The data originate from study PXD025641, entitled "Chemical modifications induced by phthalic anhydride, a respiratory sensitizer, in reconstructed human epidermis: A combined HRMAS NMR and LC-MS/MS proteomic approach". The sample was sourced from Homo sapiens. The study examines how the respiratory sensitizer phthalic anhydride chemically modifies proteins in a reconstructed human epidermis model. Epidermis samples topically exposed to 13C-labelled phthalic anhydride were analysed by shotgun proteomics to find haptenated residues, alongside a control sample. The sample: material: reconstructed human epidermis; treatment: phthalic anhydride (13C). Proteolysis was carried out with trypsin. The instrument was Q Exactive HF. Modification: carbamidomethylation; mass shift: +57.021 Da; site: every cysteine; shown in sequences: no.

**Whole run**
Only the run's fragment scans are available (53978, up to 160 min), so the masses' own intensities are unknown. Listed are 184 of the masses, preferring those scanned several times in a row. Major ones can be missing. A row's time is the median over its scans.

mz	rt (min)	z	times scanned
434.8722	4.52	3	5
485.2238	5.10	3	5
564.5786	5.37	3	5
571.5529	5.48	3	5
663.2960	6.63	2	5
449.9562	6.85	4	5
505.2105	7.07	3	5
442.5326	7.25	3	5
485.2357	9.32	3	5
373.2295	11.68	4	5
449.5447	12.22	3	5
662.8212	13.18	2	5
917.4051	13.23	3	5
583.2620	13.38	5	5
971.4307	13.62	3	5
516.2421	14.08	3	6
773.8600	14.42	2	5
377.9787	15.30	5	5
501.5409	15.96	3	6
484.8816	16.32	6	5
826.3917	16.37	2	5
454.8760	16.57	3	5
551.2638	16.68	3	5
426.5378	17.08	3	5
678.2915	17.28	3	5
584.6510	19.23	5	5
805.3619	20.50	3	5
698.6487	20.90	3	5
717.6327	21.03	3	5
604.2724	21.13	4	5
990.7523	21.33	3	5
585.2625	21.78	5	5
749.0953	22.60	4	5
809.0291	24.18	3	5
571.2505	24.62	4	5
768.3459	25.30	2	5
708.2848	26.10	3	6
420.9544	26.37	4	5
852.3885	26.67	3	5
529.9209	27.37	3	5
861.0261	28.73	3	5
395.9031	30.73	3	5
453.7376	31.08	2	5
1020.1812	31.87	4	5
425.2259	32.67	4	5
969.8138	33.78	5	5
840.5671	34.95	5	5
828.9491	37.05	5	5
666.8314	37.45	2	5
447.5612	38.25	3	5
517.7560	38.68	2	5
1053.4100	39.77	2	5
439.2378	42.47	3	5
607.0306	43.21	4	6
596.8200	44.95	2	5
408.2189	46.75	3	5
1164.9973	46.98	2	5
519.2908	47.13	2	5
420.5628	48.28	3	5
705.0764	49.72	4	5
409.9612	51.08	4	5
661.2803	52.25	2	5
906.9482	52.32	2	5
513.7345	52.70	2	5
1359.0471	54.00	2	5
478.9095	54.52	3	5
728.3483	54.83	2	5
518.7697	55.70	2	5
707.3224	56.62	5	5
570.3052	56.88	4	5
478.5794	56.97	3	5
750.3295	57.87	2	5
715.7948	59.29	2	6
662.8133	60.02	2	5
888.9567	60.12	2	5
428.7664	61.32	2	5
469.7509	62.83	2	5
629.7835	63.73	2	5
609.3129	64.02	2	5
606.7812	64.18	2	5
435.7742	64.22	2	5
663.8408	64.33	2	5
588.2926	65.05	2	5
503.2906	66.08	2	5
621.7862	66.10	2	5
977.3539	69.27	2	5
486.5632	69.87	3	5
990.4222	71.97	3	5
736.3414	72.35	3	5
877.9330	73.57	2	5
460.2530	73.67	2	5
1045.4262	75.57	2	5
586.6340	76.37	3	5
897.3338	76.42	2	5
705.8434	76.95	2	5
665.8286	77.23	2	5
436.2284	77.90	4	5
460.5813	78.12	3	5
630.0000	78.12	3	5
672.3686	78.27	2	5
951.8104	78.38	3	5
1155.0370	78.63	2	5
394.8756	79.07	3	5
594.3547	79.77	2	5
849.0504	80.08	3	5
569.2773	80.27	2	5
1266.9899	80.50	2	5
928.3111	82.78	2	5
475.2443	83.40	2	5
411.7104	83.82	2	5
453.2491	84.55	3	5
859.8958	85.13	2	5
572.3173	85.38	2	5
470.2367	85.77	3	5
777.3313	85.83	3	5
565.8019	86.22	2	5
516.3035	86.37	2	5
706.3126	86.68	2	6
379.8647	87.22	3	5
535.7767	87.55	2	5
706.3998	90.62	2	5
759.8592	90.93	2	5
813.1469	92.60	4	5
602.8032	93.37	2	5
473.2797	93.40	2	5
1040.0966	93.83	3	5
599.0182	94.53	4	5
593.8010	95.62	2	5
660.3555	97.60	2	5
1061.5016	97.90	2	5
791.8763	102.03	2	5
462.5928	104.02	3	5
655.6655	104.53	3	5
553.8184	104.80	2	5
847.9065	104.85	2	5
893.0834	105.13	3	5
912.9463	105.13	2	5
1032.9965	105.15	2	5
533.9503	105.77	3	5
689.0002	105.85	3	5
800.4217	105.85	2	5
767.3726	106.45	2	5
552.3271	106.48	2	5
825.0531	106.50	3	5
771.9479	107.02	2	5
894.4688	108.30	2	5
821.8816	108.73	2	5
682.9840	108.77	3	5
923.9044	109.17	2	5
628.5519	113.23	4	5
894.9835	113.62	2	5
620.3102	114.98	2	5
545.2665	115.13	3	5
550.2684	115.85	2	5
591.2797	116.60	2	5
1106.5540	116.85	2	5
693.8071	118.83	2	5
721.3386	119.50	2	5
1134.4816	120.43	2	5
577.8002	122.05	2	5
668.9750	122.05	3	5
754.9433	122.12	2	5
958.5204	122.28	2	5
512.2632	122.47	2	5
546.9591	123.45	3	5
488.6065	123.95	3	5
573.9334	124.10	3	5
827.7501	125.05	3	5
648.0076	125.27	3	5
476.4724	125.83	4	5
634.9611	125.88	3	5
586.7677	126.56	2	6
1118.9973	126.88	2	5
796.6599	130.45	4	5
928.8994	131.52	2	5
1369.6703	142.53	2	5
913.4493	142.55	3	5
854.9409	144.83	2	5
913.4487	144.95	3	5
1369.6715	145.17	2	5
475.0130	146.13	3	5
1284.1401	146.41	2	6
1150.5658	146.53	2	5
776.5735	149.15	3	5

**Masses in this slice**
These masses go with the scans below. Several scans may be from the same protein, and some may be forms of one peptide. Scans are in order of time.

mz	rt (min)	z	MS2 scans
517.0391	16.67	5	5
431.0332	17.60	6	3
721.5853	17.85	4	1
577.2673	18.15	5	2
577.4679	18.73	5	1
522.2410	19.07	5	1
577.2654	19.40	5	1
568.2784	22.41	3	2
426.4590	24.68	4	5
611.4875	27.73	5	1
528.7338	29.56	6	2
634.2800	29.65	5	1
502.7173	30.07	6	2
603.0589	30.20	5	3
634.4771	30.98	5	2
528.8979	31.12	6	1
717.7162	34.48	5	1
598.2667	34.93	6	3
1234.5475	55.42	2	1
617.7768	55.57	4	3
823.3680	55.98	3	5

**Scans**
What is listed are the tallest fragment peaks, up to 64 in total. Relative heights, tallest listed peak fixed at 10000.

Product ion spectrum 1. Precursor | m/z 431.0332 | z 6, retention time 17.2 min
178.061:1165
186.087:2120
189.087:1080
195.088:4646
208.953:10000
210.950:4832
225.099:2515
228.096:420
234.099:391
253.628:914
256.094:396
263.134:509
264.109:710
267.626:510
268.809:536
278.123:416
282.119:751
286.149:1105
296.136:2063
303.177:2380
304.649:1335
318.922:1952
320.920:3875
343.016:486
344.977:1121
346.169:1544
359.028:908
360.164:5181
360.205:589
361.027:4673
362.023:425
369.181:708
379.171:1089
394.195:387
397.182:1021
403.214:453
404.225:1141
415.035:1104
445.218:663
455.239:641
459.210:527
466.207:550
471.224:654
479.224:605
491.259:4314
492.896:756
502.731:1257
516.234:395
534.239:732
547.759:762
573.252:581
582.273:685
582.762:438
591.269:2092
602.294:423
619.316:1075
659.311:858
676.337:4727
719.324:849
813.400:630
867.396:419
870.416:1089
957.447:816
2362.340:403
Peak labels: 360.164 b7++; 676.337 y6; 195.088 b2; 491.259 y4; 225.099 internal HS; 303.177 y2; 186.087 internal GQ; 591.269 b6; 296.136 b3; 502.731 b10++; 404.225 y3; 286.149 y2-NH3; 379.171 b4-H2O; 870.416 y8; 189.087 internal ST; 619.316 y5; 397.182 b4; 659.311 y6-NH3; 719.324 b7; 957.447 y9; 547.759 y10++; 492.896 y14+++; 282.119 internal GHS; 534.239 b5; 264.109 internal GHS-H2O; 582.273 y11-H2O++; 445.218 b9++; 813.400 y7; 479.224 y9++; 573.252 b6-H2O; 459.210 y13+++; 267.626 b5++; 582.762 y11-NH3++; 602.294 y5-NH3; 278.123 b3-H2O; 516.234 b5-H2O
Putative IDs:
  HGTTHGQIGDTTGHSHSGHGQSTQR (almost certain)

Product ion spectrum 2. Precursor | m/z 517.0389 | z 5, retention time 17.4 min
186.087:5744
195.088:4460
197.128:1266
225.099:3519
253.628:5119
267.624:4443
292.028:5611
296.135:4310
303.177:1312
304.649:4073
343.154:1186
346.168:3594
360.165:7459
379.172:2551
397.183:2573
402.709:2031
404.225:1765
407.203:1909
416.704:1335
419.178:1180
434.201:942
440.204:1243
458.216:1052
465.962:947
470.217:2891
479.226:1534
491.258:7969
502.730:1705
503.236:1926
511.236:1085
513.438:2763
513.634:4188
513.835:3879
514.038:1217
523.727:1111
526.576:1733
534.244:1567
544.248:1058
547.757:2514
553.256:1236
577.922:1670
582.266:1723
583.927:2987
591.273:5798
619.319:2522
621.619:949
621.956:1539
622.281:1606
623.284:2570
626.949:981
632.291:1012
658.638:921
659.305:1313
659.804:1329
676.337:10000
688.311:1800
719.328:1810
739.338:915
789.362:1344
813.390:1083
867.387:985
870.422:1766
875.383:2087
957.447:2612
The same neutral mass as scan 1, in a different charge state and at about the same time. Shared peaks include that scan's y4, y5, y6, y7, y8, y9, y9++ and y10++.
Peak labels: 676.337 y6; 491.258 y4; 360.165 b7++; 186.087 internal GQ; 195.088 b2; 267.624 b5++; 296.135 b3; 513.634 precursor-NH3^5; 513.835 precursor-NH3^5 13C; 225.099 internal HS; 583.927 y17+++; 470.217 y9-H2O++; 513.438 precursor-H2O^5; 957.447 y9; 397.183 b4; 623.284 b13-H2O++; 379.172 b4-H2O; 619.319 y5; 547.757 y10++; 875.383 y17++; 503.236 b10++ 13C; 407.203 y7++; 719.328 b7; 688.311 y13++; 870.422 y8; 404.225 y3; 526.576 y15+++; 582.266 y11-H2O++; 502.730 b10++; 534.244 b5; 621.956 y18+++ 13C; 479.226 y9++; 789.362 y15++; 416.704 b8++; 659.804 y12++; 659.305 y6-NH3; 303.177 y2; 440.204 y12+++; 553.256 b11++; 514.038 precursor-NH3^5 13C2; 419.178 internal GHSH; 813.390 y7; 544.248 b11-H2O++; 632.291 b13++; 621.619 y18+++
Putative IDs:
  HGTTHGQIGDTTGHSHSGHGQSTQR (almost certain)

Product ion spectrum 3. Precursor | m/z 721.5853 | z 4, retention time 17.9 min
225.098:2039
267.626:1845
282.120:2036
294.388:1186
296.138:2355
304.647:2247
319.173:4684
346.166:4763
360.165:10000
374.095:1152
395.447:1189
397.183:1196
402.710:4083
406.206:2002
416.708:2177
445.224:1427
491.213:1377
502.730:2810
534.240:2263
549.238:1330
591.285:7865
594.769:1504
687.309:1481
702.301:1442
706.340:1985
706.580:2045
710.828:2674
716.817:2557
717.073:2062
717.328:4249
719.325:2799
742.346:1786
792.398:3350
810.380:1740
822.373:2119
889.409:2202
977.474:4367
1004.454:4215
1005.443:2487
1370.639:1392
Peak labels: 360.165 b7++; 319.173 y3; 977.474 y9; 717.328 precursor-NH3++++ 13C; 1004.454 b10; 792.398 y7; 502.730 b10++; 719.325 b7; 716.817 precursor-H2O++++; 296.138 b3; 534.240 b5; 889.409 y17++; 416.708 b8++; 717.073 precursor-NH3++++; 225.098 internal HS; 282.120 internal GHS; 267.626 b5++; 810.380 y15++; 594.769 b12-H2O++; 702.301 b7-NH3; 445.224 b9++; 397.183 b4
Putative IDs:
  HGTTHGQIGDTTGHSHSGHGQSTQ[Deamidated]RGSR as its M+1 isotope (more likely than not)
  HGTTHGQIGDTTGHSHSGHGQ[Deamidated]STQRGSR as its M+1 isotope (less likely)
  HGTTHGQIGDTTGHSHSGHGQSTQRGSR as its M+2 isotope (less likely)

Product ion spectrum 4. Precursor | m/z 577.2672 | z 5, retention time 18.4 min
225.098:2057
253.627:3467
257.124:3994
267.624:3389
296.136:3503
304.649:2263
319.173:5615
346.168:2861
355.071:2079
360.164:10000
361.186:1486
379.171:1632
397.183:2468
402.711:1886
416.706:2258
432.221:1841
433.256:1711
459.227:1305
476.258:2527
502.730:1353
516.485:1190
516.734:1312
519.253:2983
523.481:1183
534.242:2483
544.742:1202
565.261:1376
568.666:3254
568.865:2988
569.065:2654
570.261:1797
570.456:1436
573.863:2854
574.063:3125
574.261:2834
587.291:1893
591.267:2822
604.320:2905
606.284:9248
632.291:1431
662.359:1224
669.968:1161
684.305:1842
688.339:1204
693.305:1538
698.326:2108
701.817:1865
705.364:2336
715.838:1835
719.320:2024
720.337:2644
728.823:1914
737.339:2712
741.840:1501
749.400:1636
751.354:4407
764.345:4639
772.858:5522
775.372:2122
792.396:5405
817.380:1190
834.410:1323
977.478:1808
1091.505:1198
Compared with scan 2, the neutral mass is about 301.14 Da heavier. Recurring here: scan 2's b4, b5, b5++, b7, b7++, b8++, b10++ and b13++. Moved by the same mass, divided by the ion's charge: scan 2's y2 to 604.320 (y5 here), y3 to 705.364 (y6 here), y4 to 792.396 (y7 here), y6 to 977.478 (y9 here), y10++ to 698.326 (y13++ here).
Peak labels: 360.164 b7++; 319.173 y3; 792.396 y7; 296.136 b3; 267.624 b5++; 574.063 precursor-NH3^5 13C; 604.320 y5; 573.863 precursor-NH3^5; 574.261 precursor-NH3^5 13C2; 591.267 b6; 476.258 y4; 534.242 b5; 397.183 b4; 705.364 y6; 416.706 b8++; 775.372 y7-NH3; 698.326 y13++; 225.098 internal HS; 719.320 b7; 587.291 y5-NH3; 684.305 y20+++; 977.478 y9; 379.171 b4-H2O; 741.840 y14++; 632.291 b13++; 502.730 b10++; 459.227 y4-NH3; 688.339 y6-NH3; 544.742 b11-NH3++
Putative IDs:
  HGTTHGQIGDTTGHSHSGHGQSTQR[Deamidated]GSR (highly likely)

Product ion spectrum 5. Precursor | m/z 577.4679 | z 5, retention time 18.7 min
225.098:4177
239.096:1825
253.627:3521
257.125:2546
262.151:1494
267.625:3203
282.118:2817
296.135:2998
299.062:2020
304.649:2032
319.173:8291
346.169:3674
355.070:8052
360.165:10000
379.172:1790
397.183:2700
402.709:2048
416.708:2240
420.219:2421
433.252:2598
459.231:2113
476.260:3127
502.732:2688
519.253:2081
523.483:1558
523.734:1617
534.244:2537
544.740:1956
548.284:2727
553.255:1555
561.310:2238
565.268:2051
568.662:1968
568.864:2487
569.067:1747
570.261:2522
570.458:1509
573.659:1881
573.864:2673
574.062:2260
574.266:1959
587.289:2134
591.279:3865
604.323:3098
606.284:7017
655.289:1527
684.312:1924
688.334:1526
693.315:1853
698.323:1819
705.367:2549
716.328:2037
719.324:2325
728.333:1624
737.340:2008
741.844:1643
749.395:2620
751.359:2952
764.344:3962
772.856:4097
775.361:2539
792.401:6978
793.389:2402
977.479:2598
Peak labels: 360.165 b7++; 319.173 y3; 792.401 y7; 225.098 internal HS; 267.625 b5++; 604.323 y5; 296.135 b3; 282.118 internal GHS; 397.183 b4; 502.732 b10++; 573.864 precursor-NH3^5; 977.479 y9; 705.367 y6; 534.244 b5; 719.324 b7; 574.062 precursor-NH3^5 13C; 416.708 b8++; 587.289 y5-NH3; 574.266 precursor-NH3^5 13C2; 544.740 b11-NH3++; 684.312 y20+++; 573.659 precursor-H2O^5; 698.323 y13++; 379.172 b4-H2O; 741.844 y14++; 553.255 b11++; 688.334 y6-NH3; 262.151 y2
Putative IDs:
  HGTTHGQIGDTTGHSHSGHGQSTQ[Deamidated]RGSR as its M+1 isotope (more likely than not)
  HGTTHGQIGDTTGHSHSGHGQ[Deamidated]STQRGSR as its M+1 isotope (less likely)

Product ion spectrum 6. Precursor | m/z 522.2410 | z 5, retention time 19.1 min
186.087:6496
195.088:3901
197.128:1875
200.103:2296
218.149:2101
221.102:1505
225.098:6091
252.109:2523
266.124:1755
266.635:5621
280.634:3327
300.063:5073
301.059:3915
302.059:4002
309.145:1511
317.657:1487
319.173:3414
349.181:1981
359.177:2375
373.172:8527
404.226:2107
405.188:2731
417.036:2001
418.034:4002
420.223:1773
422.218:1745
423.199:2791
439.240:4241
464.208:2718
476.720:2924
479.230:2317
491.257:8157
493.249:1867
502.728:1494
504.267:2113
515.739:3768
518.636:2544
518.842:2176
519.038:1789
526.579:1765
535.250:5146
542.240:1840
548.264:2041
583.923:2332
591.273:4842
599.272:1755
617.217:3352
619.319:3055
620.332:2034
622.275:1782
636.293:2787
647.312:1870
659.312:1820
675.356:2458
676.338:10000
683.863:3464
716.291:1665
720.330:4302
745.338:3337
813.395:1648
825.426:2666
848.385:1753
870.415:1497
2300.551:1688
Relative to scan 2, the neutral mass is about 26.01 Da heavier. Shared peaks include that scan's y4, y5, y6, y7, y8, y9++, y15+++ and y17+++. Moved by the same mass, divided by the ion's charge: scan 2's b2 to 221.102, b4 to 423.199, b5++ to 280.634, b7 to 745.338, b7++ to 373.172.
Peak labels: 676.338 y6; 373.172 b7++; 491.257 y4; 186.087 internal GQ; 225.098 internal HS; 591.273 y11++; 195.088 internal HG; 515.739 b10++; 745.338 b7; 280.634 b5++; 619.319 y5; 423.199 b4; 636.293 b13-H2O++; 405.188 b4-H2O; 518.636 precursor-H2O^5; 252.109 internal GHG; 583.923 y17+++; 479.230 y9++; 518.842 precursor-NH3^5; 404.226 y3; 542.240 b5-H2O; 659.312 y6-NH3; 519.038 precursor-NH3^5 13C; 526.579 y15+++; 599.272 b6-H2O; 813.395 y7; 309.145 b6++; 221.102 b2; 870.415 y8
Putative IDs:
  [Delta:H(2)C(2)]-HGTTHGQIGDTTGHSHSGHGQSTQR (more likely than not)

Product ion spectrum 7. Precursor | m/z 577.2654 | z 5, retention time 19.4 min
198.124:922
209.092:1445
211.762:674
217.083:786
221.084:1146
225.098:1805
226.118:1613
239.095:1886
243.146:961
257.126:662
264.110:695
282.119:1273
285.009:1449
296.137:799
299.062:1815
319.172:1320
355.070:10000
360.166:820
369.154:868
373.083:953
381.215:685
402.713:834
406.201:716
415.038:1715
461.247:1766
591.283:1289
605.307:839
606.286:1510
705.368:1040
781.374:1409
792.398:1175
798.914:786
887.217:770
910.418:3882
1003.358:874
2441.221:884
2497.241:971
The same precursor as scan 4. A modification may sit on another residue here, which would move the fragments between the two sites. Recurring here: scan 4's b3, b7++, y3, y6 and y7.
Peak labels: 319.172 y3; 792.398 y7; 705.368 y6; 360.166 b7++; 296.137 b3
Putative IDs:
  HGTTHGQIGDTTGHSHSGHGQSTQ[Deamidated]RGSR (about even)

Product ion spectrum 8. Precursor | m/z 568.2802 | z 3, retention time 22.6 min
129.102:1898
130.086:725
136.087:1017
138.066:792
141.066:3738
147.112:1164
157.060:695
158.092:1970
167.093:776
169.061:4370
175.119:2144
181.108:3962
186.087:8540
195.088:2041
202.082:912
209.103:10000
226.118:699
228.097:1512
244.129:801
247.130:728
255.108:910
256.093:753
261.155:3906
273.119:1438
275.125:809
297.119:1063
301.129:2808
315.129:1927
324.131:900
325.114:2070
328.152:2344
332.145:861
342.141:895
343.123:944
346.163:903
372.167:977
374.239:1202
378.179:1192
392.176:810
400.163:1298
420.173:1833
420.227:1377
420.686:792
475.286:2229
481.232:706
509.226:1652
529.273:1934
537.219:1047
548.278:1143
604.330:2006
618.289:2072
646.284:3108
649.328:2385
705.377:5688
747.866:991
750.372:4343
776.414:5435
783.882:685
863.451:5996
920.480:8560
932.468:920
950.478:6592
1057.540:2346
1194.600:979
Peak labels: 209.103 b2; 920.480 y9; 863.451 y8; 750.372 y7; 181.108 a2; 646.284 b5; 301.129 internal HY; 649.328 y6; 1057.540 y10; 328.152 b3-H2O; 175.119 y1; 618.289 a5; 195.088 internal HG; 158.092 y1-NH3; 529.273 y10++; 509.226 b4; 548.278 y5; 747.866 y13++; 1194.600 y11; 372.167 internal AHY; 346.163 b3; 332.145 internal HHG; 392.176 b6++; 275.125 internal HH; 420.686 b7++; 167.093 internal HG-CO; 247.130 internal HH-CO; 481.232 a4
Putative IDs:
  HAHYHHGLTTQTGSR (highly likely)

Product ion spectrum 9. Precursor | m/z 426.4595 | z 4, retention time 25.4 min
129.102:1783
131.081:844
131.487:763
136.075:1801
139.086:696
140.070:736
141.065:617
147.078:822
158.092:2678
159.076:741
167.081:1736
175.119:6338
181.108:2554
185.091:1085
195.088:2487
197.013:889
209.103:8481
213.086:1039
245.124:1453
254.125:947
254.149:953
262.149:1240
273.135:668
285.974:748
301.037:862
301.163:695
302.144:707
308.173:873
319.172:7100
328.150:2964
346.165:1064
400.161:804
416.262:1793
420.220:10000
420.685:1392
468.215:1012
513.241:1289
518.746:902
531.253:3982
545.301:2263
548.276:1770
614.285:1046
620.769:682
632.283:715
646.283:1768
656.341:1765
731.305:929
Same neutral mass as scan 8, in a different charge state, but 3 min later. Shared peaks include that scan's b2, b3, b5, b7++, y1 and y5.
Peak labels: 420.220 y4; 209.103 b2; 319.172 y3; 175.119 y1; 531.253 y5-NH3; 328.150 b3-H2O; 158.092 y1-NH3; 181.108 a2; 195.088 internal HG; 136.075 immonium Y; 548.276 y5; 646.283 b5; 245.124 y2-NH3; 420.685 b7++; 262.149 y2; 346.165 b3; 518.746 b9-H2O++; 308.173 internal HGL; 131.081 internal TG-CO; 159.076 internal TG; 302.144 y3-NH3; 301.163 y3-H2O; 141.065 internal TG-H2O
Putative IDs:
  HAHYHHGLTTQTGSR (almost certain)

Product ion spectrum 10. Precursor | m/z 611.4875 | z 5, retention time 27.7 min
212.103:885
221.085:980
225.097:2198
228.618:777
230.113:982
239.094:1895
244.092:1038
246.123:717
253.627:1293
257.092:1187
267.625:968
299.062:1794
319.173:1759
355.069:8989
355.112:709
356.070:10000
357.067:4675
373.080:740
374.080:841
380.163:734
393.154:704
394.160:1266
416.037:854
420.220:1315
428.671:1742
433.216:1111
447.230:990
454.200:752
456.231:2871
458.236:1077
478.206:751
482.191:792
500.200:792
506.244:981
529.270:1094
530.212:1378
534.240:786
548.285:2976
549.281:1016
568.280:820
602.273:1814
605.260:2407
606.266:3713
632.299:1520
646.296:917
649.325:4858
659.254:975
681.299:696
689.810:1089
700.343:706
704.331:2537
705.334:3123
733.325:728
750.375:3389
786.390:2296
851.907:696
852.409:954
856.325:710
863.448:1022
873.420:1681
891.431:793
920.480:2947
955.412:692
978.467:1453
Peak labels: 649.325 y6; 750.375 y7; 548.285 y5; 920.480 y9; 319.173 y3; 632.299 y6-NH3; 420.220 y4; 529.270 y10++; 863.448 y8; 506.244 a5; 267.625 b5++; 852.409 y15++ 13C; 568.280 y15+++; 534.240 b5; 851.907 y15++
Putative IDs:
  HGTTHGQ[Deamidated]TGDTTRHAHYHHGLTTQTGSR (about even)
  HGTTHGQTGDTTRHAHYHHGLTTQTGSR as its M+1 isotope (about even)

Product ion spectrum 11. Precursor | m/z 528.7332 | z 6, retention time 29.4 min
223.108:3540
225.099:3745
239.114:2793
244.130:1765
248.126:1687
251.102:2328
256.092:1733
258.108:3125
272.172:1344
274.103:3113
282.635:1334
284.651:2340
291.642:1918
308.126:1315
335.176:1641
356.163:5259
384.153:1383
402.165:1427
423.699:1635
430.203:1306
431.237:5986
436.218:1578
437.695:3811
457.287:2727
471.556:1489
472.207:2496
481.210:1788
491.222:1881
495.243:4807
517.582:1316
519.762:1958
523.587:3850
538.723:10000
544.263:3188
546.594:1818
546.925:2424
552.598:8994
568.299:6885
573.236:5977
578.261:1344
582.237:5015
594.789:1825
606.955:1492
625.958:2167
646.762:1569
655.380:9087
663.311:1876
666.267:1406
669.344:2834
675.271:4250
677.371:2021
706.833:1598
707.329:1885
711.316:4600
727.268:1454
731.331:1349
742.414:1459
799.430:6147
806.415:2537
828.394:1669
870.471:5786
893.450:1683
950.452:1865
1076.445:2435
Peak labels: 538.723 b10++; 552.598 y16+++; 568.299 y5; 431.237 y4; 573.236 b11-H2O++; 356.163 b7++; 582.237 b11++; 495.243 b5; 711.316 b7; 675.271 b13++; 523.587 y15+++; 437.695 b8++; 225.099 internal HS; 223.108 internal YS-CO; 544.263 y10++; 274.103 internal SEG; 669.344 y6; 239.114 internal HT; 472.207 b9-H2O++; 1076.445 b10; 284.651 y5++; 251.102 internal YS; 625.958 y18+++; 291.642 b6++; 707.329 y13++ 13C; 663.311 y12++; 950.452 y9; 594.789 y11++; 481.210 b9++; 244.130 internal SGV; 256.092 internal SEG-H2O; 248.126 b5++; 828.394 y16++; 335.176 y6++; 423.699 y8-NH3++; 706.833 y13++; 646.762 b12++; 606.955 y17+++; 471.556 y13+++; 666.267 b13-H2O++; 282.635 b6-H2O++; 308.126 internal GYS
Putative IDs:
  RGSGHSEYSDSEGYSGVSHTHSGHTHGQAR (almost certain)

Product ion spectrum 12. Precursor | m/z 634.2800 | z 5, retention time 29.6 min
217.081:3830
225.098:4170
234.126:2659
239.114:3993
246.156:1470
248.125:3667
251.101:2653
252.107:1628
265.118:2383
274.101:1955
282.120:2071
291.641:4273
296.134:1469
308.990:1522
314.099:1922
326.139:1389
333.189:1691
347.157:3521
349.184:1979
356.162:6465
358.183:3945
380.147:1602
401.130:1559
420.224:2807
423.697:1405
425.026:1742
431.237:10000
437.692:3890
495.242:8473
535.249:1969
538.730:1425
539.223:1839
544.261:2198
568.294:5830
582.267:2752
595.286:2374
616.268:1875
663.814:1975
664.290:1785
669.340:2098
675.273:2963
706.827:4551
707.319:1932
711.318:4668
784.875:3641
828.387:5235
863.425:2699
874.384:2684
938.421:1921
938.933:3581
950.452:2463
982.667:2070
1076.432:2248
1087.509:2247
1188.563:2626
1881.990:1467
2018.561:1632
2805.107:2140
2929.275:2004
Same neutral mass as scan 11, in a different charge state and at about the same time. Recurring here: scan 11's b13++, y4, y5, y6, y9, y10++, y13++ and y16++.
Peak labels: 431.237 y4; 495.242 b5; 356.162 b7++; 568.294 y5; 828.387 y16++; 711.318 b7; 706.827 y13++; 291.641 b6++; 225.098 internal HS; 239.114 internal HT; 358.183 b4; 437.692 b8++; 217.081 internal SE; 248.125 b5++; 784.875 y15++; 347.157 b7-H2O++; 675.273 b13++; 582.267 b6; 863.425 y8; 874.384 b8; 251.101 internal YS; 1188.563 y11; 950.452 y9; 1076.432 b10; 1087.509 y10; 544.261 y10++; 669.340 y6; 282.120 internal SGH; 535.249 y10-H2O++; 274.101 internal SEG; 938.421 y18++; 380.147 internal SEY; 246.156 y2; 296.134 internal GHT; 538.730 b10++; 423.697 y8-NH3++
Putative IDs:
  RGSGHSEYSDSEGYSGVSHTHSGHTHGQAR (almost certain)

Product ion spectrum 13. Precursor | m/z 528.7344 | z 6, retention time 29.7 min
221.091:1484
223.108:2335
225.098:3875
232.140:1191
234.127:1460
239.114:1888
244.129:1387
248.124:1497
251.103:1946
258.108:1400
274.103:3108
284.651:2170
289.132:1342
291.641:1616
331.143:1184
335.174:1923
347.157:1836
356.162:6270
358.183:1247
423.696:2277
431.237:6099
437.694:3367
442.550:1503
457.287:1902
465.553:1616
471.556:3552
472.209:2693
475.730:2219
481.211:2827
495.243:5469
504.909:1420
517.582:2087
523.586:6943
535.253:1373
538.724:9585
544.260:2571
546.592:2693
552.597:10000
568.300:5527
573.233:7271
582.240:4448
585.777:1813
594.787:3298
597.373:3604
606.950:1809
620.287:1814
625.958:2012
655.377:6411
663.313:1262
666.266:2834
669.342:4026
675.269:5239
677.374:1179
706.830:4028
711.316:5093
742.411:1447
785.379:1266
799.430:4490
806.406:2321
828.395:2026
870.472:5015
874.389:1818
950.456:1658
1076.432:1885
The same neutral mass as scan 12, at another charge and at about the same time. The peaks in common include that scan's b13++, y4, y5, y6, y9, y10++, y13++ and y16++.
Peak labels: 552.597 y16+++; 538.724 b10++; 573.233 b11-H2O++; 523.586 y15+++; 356.162 b7++; 431.237 y4; 568.300 y5; 495.243 b5; 675.269 b13++; 711.316 b7; 582.240 b11++; 706.830 y13++; 669.342 y6; 225.098 internal HS; 471.556 y13+++; 437.694 b8++; 594.787 y11++; 274.103 internal SEG; 666.266 b13-H2O++; 481.211 b9++; 472.209 b9-H2O++; 544.260 y10++; 223.108 internal YS-CO; 806.406 y7; 475.730 y9++; 284.651 y5++; 828.395 y16++; 625.958 y18+++; 251.103 internal YS; 335.174 y6++; 239.114 internal HT; 1076.432 b10; 347.157 b7-H2O++; 874.389 b8; 585.777 y11-H2O++; 606.950 y17+++; 950.456 y9; 291.641 b6++; 442.550 y12+++; 248.124 b5++; 221.091 internal GY; 244.129 internal SGV; 535.253 y10-H2O++; 663.313 y12++; 358.183 b4
Putative IDs:
  RGSGHSEYSDSEGYSGVSHTHSGHTHGQAR (almost certain)

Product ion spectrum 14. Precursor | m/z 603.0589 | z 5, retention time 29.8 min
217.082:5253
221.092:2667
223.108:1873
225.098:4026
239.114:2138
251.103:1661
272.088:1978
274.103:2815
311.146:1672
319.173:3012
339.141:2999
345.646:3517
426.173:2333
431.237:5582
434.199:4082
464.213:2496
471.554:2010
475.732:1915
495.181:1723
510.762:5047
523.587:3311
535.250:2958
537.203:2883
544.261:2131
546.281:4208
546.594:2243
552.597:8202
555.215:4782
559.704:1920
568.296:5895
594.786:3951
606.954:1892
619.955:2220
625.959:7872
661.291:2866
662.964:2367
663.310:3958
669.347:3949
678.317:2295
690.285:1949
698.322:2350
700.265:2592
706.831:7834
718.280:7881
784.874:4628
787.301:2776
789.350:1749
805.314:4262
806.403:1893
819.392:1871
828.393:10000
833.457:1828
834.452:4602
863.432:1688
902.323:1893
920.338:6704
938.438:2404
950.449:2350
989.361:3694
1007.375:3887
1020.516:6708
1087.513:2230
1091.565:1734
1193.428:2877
Compared with scan 11, the neutral mass is about 156.10 Da lighter. The peaks in common include that scan's y12++, y13++, y13+++, y15+++, y16++, y16+++, y17+++ and y18+++. Shifted by that mass: scan 11's b5 to 339.141 (b4 here), b7 to 555.215 (b6 here), b10 to 920.338 (b9 here).
Peak labels: 828.393 y16++; 552.597 y16+++; 718.280 b7; 625.959 y18+++; 706.831 y13++; 920.338 b9; 568.296 y5; 431.237 y4; 217.082 internal SE; 555.215 b6; 784.874 y15++; 805.314 b8; 225.098 internal HS; 663.310 y12++; 594.786 y11++; 669.347 y6; 1007.375 b10; 989.361 b10-H2O; 523.587 y15+++; 339.141 b4; 535.250 y10-H2O++; 537.203 b6-H2O; 1193.428 b12; 274.103 internal SEG; 787.301 b8-H2O; 221.092 internal GY; 700.265 b7-H2O; 938.438 y18++; 698.322 y13-NH3++; 950.449 y9; 426.173 b5; 1087.513 y10; 239.114 internal HT; 544.261 y10++; 471.554 y13+++; 690.285 a7; 559.704 b11-H2O++; 475.732 y9++; 806.403 y7; 902.323 b9-H2O; 606.954 y17+++; 223.108 internal YS-CO; 819.392 y16-H2O++; 495.181 b10-H2O++; 863.432 y8; 311.146 a4; 251.103 internal YS
Putative IDs:
  GSGHSEYSDSEGYSGVSHTHSGHTHGQAR (almost certain)

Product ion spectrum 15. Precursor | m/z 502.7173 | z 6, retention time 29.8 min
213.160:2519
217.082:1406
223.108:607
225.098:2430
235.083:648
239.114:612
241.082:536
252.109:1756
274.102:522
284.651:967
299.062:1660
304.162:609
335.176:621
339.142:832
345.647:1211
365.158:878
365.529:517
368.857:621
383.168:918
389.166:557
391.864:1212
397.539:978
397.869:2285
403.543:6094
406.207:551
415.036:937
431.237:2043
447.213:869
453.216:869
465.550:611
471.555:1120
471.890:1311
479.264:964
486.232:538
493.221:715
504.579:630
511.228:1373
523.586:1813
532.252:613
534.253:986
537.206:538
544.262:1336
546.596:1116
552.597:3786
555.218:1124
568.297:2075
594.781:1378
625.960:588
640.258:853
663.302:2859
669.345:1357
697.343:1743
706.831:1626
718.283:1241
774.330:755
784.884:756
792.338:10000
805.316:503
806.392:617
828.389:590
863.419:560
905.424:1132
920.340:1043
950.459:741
The same neutral mass as scan 14, in a different charge state and at about the same time. Shared peaks include that scan's y11++, y13++, y13+++, y15++, y15+++, y16++, y16+++ and y18+++.
Peak labels: 552.597 y16+++; 568.297 y5; 431.237 y4; 523.586 y15+++; 706.831 y13++; 594.781 y11++; 669.345 y6; 544.262 y10++; 471.890 y13+++ 13C; 718.283 b7; 555.218 b6; 471.555 y13+++; 920.340 b9; 284.651 y5++; 383.168 internal THSG; 339.142 b4; 784.884 y15++; 950.459 y9; 504.579 y14+++; 335.176 y6++; 828.389 y16++; 625.960 y18+++; 863.419 y8; 537.206 b6-H2O; 274.102 internal SEG; 805.316 b8
Putative IDs:
  GSGHSEYSDSEGYSGVSHTHSGHTHGQAR (almost certain)

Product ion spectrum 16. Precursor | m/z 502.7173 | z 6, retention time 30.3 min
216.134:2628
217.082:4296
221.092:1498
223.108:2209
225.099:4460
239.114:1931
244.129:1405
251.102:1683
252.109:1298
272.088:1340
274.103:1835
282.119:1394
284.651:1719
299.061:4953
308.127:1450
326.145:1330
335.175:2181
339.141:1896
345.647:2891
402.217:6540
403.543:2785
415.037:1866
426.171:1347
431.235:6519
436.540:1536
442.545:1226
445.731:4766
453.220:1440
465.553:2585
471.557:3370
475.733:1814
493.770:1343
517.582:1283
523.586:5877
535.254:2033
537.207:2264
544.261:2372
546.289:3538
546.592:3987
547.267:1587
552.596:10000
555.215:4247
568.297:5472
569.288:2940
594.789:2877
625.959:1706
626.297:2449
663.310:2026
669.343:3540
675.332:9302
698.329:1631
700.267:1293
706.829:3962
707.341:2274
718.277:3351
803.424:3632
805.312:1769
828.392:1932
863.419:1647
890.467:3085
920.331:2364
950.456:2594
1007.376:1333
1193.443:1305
Same precursor as scan 15 and at about the same time. Shared peaks include scan 15's y10++, y11++, y13++, y13+++, y15+++, y16++, y16+++ and y18+++.
Peak labels: 552.596 y16+++; 431.235 y4; 523.586 y15+++; 568.297 y5; 225.099 internal HS; 217.082 internal SE; 555.215 b6; 706.829 y13++; 669.343 y6; 471.557 y13+++; 718.277 b7; 594.789 y11++; 950.456 y9; 626.297 y18+++ 13C; 544.261 y10++; 920.331 b9; 537.207 b6-H2O; 223.108 internal YS-CO; 335.175 y6++; 535.254 y10-H2O++; 663.310 y12++; 828.392 y16++; 239.114 internal HT; 339.141 b4; 274.103 internal SEG; 475.733 y9++; 805.312 b8; 284.651 y5++; 625.959 y18+++; 251.102 internal YS; 863.419 y8; 221.092 internal GY; 244.129 internal SGV; 282.119 internal SGH; 426.171 b5; 1007.376 b10; 326.145 internal SHT; 1193.443 b12; 700.267 b7-H2O; 442.545 y12+++
Putative IDs:
  GSGHSEYSDSEGYSGVSHTHSGHTHGQAR (almost certain)

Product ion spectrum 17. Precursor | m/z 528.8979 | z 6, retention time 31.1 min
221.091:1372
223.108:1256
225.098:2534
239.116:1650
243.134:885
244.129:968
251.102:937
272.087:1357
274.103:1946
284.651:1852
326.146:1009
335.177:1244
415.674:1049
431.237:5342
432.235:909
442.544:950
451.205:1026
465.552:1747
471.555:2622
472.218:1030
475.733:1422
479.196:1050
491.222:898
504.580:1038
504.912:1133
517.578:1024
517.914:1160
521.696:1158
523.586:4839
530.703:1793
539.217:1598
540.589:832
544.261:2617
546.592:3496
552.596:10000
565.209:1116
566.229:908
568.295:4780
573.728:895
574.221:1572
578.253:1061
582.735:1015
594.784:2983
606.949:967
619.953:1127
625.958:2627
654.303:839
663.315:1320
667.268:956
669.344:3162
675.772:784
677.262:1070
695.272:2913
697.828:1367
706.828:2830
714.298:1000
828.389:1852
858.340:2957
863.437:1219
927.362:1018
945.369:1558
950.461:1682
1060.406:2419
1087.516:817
Against scan 12, this peptide measures about 0.98 Da heavier. Shared peaks include that scan's y4, y5, y6, y9, y10, y10++, y13++ and y16++. Moved by the same mass, divided by the ion's charge: that scan's b10++ to 539.217, b13++ to 675.772.
Peak labels: 552.596 y16+++; 431.237 y4; 523.586 y15+++; 568.295 y5; 669.344 y6; 594.784 y11++; 858.340 b8-NH3; 695.272 b7-NH3; 706.828 y13++; 625.958 y18+++; 471.555 y13+++; 544.261 y10++; 225.098 internal HS; 1060.406 b10-NH3; 274.103 internal SEG; 284.651 y5++; 828.389 y16++; 530.703 b10-NH3++; 950.461 y9; 239.116 internal HT; 539.217 b10++; 574.221 b11-NH3++; 945.369 b9-NH3; 475.733 y9++; 221.091 internal GY; 697.828 y13-H2O++; 663.315 y12++; 223.108 internal YS-CO; 335.177 y6++; 504.912 y14+++ 13C; 479.196 b5-NH3; 504.580 y14+++; 582.735 b11++; 326.146 internal SHT; 244.129 internal SGV; 606.949 y17+++; 442.544 y12+++; 251.102 internal YS; 566.229 b6-NH3; 573.728 b11-H2O++; 654.303 y12-H2O++; 1087.516 y10; 675.772 b13++
Putative IDs:
  R[Deamidated]GSGHSEYSDSEGYSGVSHTHSGHTHGQAR (highly likely)

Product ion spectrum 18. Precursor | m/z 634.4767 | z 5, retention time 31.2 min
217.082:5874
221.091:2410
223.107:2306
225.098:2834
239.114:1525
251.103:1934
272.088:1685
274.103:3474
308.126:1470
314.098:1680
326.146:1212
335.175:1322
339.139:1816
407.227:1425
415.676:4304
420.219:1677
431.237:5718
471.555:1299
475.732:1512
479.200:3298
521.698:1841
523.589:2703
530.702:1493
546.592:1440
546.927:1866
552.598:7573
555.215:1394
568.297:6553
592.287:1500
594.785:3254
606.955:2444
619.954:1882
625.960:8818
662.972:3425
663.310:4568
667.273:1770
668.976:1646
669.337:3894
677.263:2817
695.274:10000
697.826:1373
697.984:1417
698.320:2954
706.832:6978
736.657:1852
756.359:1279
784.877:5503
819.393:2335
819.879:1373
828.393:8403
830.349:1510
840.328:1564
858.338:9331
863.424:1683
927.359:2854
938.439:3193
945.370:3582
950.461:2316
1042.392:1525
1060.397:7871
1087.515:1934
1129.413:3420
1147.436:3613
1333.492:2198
Same neutral mass as scan 17, in a different charge state and at about the same time. Recurring here: that scan's y12++, y13++, y13+++, y15+++, y16++, y16+++, y17+++ and y18+++.
Peak labels: 695.274 b7-NH3; 858.338 b8-NH3; 625.960 y18+++; 828.393 y16++; 1060.397 b10-NH3; 552.598 y16+++; 706.832 y13++; 568.297 y5; 217.082 internal SE; 431.237 y4; 784.877 y15++; 663.310 y12++; 669.337 y6; 1147.436 b11-NH3; 945.370 b9-NH3; 274.103 internal SEG; 479.200 b5-NH3; 594.785 y11++; 938.439 y18++; 698.320 y13-NH3++; 225.098 internal HS; 523.589 y15+++; 606.955 y17+++; 221.091 internal GY; 819.393 y16-H2O++; 950.461 y9; 223.107 internal YS-CO; 1333.492 b13-NH3; 251.103 internal YS; 1087.515 y10; 863.424 y8; 668.976 y19+++; 239.114 internal HT; 475.732 y9++; 530.702 b10-NH3++; 308.126 internal GYS; 697.984 y20+++; 697.826 y13-H2O++; 819.879 y16-NH3++; 335.175 y6++; 471.555 y13+++; 756.359 y14++; 326.146 internal SHT
Putative IDs:
  R[Deamidated]GSGHSEYSDSEGYSGVSHTHSGHTHGQAR (highly likely)

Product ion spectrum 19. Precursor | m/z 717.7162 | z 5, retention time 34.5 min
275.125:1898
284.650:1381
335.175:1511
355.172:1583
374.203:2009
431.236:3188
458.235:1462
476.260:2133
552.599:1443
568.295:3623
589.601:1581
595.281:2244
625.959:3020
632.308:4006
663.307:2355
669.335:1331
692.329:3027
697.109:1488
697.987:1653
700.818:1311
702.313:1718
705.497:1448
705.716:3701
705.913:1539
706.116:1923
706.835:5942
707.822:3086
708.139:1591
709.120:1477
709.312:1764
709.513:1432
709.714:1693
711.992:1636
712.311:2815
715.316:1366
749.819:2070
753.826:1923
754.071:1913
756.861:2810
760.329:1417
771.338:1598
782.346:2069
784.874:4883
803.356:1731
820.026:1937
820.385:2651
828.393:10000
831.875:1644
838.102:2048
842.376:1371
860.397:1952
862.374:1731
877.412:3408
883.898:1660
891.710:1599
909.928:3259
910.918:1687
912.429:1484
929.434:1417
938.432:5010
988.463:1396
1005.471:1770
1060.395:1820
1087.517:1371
Peak labels: 828.393 y16++; 706.835 y13++; 938.432 y18++; 784.874 y15++; 568.295 y5; 909.928 y17++; 431.236 y4; 625.959 y18+++; 663.307 y12++; 697.987 y20+++; 891.710 y25+++; 335.175 y6++; 697.109 y33^5; 552.599 y16+++; 929.434 y18-H2O++; 284.650 y5++; 1087.517 y10; 669.335 y6
Putative IDs:
  TTGRRGSGHSEYSDSEGYSGVSHTHSGHTHGQAR as its M+2 isotope (highly likely)

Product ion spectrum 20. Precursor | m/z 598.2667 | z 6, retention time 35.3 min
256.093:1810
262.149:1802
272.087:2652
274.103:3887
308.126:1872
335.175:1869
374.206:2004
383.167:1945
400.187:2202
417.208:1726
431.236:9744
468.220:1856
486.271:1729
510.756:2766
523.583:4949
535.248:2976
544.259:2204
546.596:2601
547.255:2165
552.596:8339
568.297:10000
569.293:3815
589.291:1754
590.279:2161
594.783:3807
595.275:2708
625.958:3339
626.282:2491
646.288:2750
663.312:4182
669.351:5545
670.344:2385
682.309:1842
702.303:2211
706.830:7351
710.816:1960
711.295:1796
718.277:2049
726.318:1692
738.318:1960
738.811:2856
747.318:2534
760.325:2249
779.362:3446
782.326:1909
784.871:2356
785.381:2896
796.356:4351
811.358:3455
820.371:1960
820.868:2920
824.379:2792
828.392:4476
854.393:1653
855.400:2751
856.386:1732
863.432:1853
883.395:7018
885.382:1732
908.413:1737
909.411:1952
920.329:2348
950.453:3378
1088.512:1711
Peak labels: 568.297 y5; 431.236 y4; 552.596 y16+++; 706.830 y13++; 669.351 y6; 523.583 y15+++; 828.392 y16++; 663.312 y12++; 274.103 internal SEG; 594.783 y11++; 950.453 y9; 625.958 y18+++; 535.248 y10-H2O++; 784.871 y15++; 544.259 y10++; 383.167 internal THSG; 308.126 internal GYS; 335.175 y6++; 863.432 y8; 256.093 internal SEG-H2O
Putative IDs:
  TTGRRGSGHSEYSDSEGYSGVSHTHSGHTHGQAR as its M+2 isotope (highly likely)

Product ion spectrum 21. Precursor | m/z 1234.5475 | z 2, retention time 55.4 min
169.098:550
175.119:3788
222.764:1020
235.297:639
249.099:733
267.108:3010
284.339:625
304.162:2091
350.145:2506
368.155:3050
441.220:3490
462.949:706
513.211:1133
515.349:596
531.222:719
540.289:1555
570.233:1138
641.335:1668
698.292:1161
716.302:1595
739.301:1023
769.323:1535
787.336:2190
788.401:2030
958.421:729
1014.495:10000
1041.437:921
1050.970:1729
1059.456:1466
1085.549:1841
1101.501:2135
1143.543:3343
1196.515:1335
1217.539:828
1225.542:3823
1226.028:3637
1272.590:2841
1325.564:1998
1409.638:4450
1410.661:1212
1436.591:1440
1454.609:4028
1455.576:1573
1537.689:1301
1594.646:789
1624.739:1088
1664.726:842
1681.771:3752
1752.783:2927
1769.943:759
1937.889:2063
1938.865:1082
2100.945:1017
Peak labels: 1014.495 y8; 1409.638 y11; 1454.609 b13; 1225.542 precursor-H2O++; 175.119 y1; 1681.771 y14; 1226.028 precursor-NH3++; 441.220 y3; 1143.543 y9; 368.155 b3; 267.108 b2; 1752.783 y15; 1272.590 y10; 350.145 b3-H2O; 787.336 b7; 1101.501 y19++; 304.162 y2; 1937.889 y17; 788.401 y6; 1325.564 b12; 1050.970 y18++; 641.335 y5; 716.302 b6; 540.289 y4; 769.323 b7-H2O; 1059.456 b10; 1436.591 b13-H2O; 1196.515 b11; 1537.689 y12; 698.292 b6-H2O; 570.233 b5-H2O; 513.211 b4-H2O; 1624.739 y13; 2100.945 y18; 1041.437 b10-H2O; 1664.726 y14-NH3; 249.099 b2-H2O; 531.222 b4
Putative IDs:
  EHTYGQAGSQHEEPEFTVHER (almost certain)

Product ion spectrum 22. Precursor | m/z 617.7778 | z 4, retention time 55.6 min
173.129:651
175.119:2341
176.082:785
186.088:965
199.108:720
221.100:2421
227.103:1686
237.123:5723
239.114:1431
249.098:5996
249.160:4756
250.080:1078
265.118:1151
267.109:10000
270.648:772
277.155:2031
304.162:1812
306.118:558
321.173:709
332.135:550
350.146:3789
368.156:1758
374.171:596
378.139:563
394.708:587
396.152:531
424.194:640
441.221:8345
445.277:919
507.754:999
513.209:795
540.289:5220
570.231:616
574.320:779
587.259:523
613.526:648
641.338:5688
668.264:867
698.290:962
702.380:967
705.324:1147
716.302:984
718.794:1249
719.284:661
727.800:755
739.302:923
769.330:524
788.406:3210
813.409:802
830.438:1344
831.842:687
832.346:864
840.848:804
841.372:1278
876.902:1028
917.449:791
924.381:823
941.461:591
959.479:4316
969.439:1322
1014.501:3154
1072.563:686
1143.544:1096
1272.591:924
Same neutral mass as scan 21, in a different charge state and at about the same time. Shared peaks include that scan's y2, y3, y4, y5, y6, y8, y9 and y10.
Peak labels: 267.109 b2; 441.221 y3; 249.098 b2-H2O; 237.123 internal TY-CO; 641.338 y5; 540.289 y4; 350.146 b3-H2O; 788.406 y6; 1014.501 y8; 175.119 y1; 304.162 y2; 368.156 b3; 227.103 internal EP; 239.114 a2; 969.439 y17++; 718.794 b13-H2O++; 265.118 internal TY; 705.324 y11++; 1143.544 y9; 876.902 y15++; 507.754 y8++; 716.302 b6; 186.088 internal GQ; 698.290 b6-H2O; 1272.591 y10; 832.346 b15-H2O++ 13C; 840.848 b15++; 513.209 b4-H2O; 917.449 y7; 270.648 y4++; 727.800 b13++; 199.108 internal EP-CO; 321.173 y5++; 831.842 b15-H2O++; 719.284 b13-NH3++; 613.526 precursor-NH3++++; 424.194 y3-NH3; 570.231 b5-H2O; 374.171 internal PEF; 394.708 y6++; 378.139 internal HEE-H2O; 396.152 internal HEE; 769.330 b7-H2O
Putative IDs:
  EHTYGQAGSQHEEPEFTVHER (almost certain)

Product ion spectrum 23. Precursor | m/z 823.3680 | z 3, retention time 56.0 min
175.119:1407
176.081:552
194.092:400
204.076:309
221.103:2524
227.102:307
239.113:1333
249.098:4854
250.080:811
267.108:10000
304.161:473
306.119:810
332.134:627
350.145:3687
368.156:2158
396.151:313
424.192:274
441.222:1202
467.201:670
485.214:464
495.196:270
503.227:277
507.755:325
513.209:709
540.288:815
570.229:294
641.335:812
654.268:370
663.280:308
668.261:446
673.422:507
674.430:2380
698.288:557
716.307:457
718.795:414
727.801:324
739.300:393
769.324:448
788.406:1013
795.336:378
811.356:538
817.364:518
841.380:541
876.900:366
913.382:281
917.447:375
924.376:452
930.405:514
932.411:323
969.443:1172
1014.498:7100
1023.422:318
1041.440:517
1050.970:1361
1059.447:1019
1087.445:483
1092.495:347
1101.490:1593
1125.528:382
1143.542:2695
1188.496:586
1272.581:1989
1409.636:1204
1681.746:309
Same neutral mass as scan 22, in a different charge state and at about the same time. Recurring here: scan 22's y6, y7, y8, y8++, y9, y10, y15++ and y17++.
Peak labels: 267.108 b2; 1014.498 y8; 249.098 b2-H2O; 350.145 b3-H2O; 1143.542 y9; 368.156 b3; 1272.581 y10; 1101.490 y19++; 175.119 y1; 1050.970 y18++; 239.113 a2; 1409.636 y11; 441.222 y3; 969.443 y17++; 1059.447 b10; 788.406 y6; 540.288 y4; 641.335 y5; 513.209 b4-H2O; 698.288 b6-H2O; 841.380 y14++; 817.364 precursor-H2O+++; 1041.440 b10-H2O; 304.161 y2; 716.307 b6; 769.324 b7-H2O; 718.795 b13-H2O++; 1125.528 y9-H2O; 917.447 y7; 654.268 b12-H2O++; 876.900 y15++; 1092.495 y19-H2O++; 507.755 y8++; 727.801 b13++; 932.411 y16-NH3++; 396.151 internal HEE; 1681.746 y14; 663.280 b12++; 227.102 internal EP; 570.229 b5-H2O; 913.382 b9-H2O; 424.192 y3-NH3
Putative IDs:
  EHTYGQAGSQHEEPEFTVHER (almost certain)

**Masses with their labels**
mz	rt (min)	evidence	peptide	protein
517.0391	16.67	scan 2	HGTTHGQIGDTTGHSHSGHGQSTQR	FLG2
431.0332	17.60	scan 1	HGTTHGQIGDTTGHSHSGHGQSTQR	FLG2
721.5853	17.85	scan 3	HGTTHGQIGDTTGHSHSGHGQSTQ[Deamidated]RGSR as its M+1 isotope (uncertain)	FLG2
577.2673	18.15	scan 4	HGTTHGQIGDTTGHSHSGHGQSTQR[Deamidated]GSR	FLG2
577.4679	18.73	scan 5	HGTTHGQIGDTTGHSHSGHGQSTQ[Deamidated]RGSR as its M+1 isotope (uncertain)	FLG2
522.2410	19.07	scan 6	[Delta:H(2)C(2)]-HGTTHGQIGDTTGHSHSGHGQSTQR (uncertain)	FLG2, if the peptide is right
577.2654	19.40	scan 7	HGTTHGQIGDTTGHSHSGHGQSTQ[Deamidated]RGSR (uncertain)	FLG2, if the peptide is right
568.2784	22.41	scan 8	HAHYHHGLTTQTGSR	FLG2
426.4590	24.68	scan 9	HAHYHHGLTTQTGSR	FLG2
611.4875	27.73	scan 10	HGTTHGQ[Deamidated]TGDTTRHAHYHHGLTTQTGSR (uncertain)	FLG2
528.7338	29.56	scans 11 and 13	RGSGHSEYSDSEGYSGVSHTHSGHTHGQAR	FLG2
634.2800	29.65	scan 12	RGSGHSEYSDSEGYSGVSHTHSGHTHGQAR	FLG2
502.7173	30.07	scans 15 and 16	GSGHSEYSDSEGYSGVSHTHSGHTHGQAR	FLG2
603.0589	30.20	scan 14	GSGHSEYSDSEGYSGVSHTHSGHTHGQAR	FLG2
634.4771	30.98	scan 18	R[Deamidated]GSGHSEYSDSEGYSGVSHTHSGHTHGQAR	FLG2
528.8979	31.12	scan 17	R[Deamidated]GSGHSEYSDSEGYSGVSHTHSGHTHGQAR	FLG2
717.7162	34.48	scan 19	TTGRRGSGHSEYSDSEGYSGVSHTHSGHTHGQAR as its M+2 isotope	FLG2
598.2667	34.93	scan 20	TTGRRGSGHSEYSDSEGYSGVSHTHSGHTHGQAR as its M+2 isotope	FLG2
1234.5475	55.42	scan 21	EHTYGQAGSQHEEPEFTVHER	FLG2
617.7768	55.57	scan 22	EHTYGQAGSQHEEPEFTVHER	FLG2
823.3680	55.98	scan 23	EHTYGQAGSQHEEPEFTVHER	FLG2

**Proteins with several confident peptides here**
- Scans 1, 2, 3, 4, 5, 8, 9, 10, 11, 12, 13, 14, 15, 16, 17, 18, 19, 20, 21, 22 and 23: 8 peptides of Filaggrin-2 (FLG2, Q5D862). These scans cover residues 1596-1644 and 1692-1753 of its 2391 residues. Scans 6 and 7 may belong here too.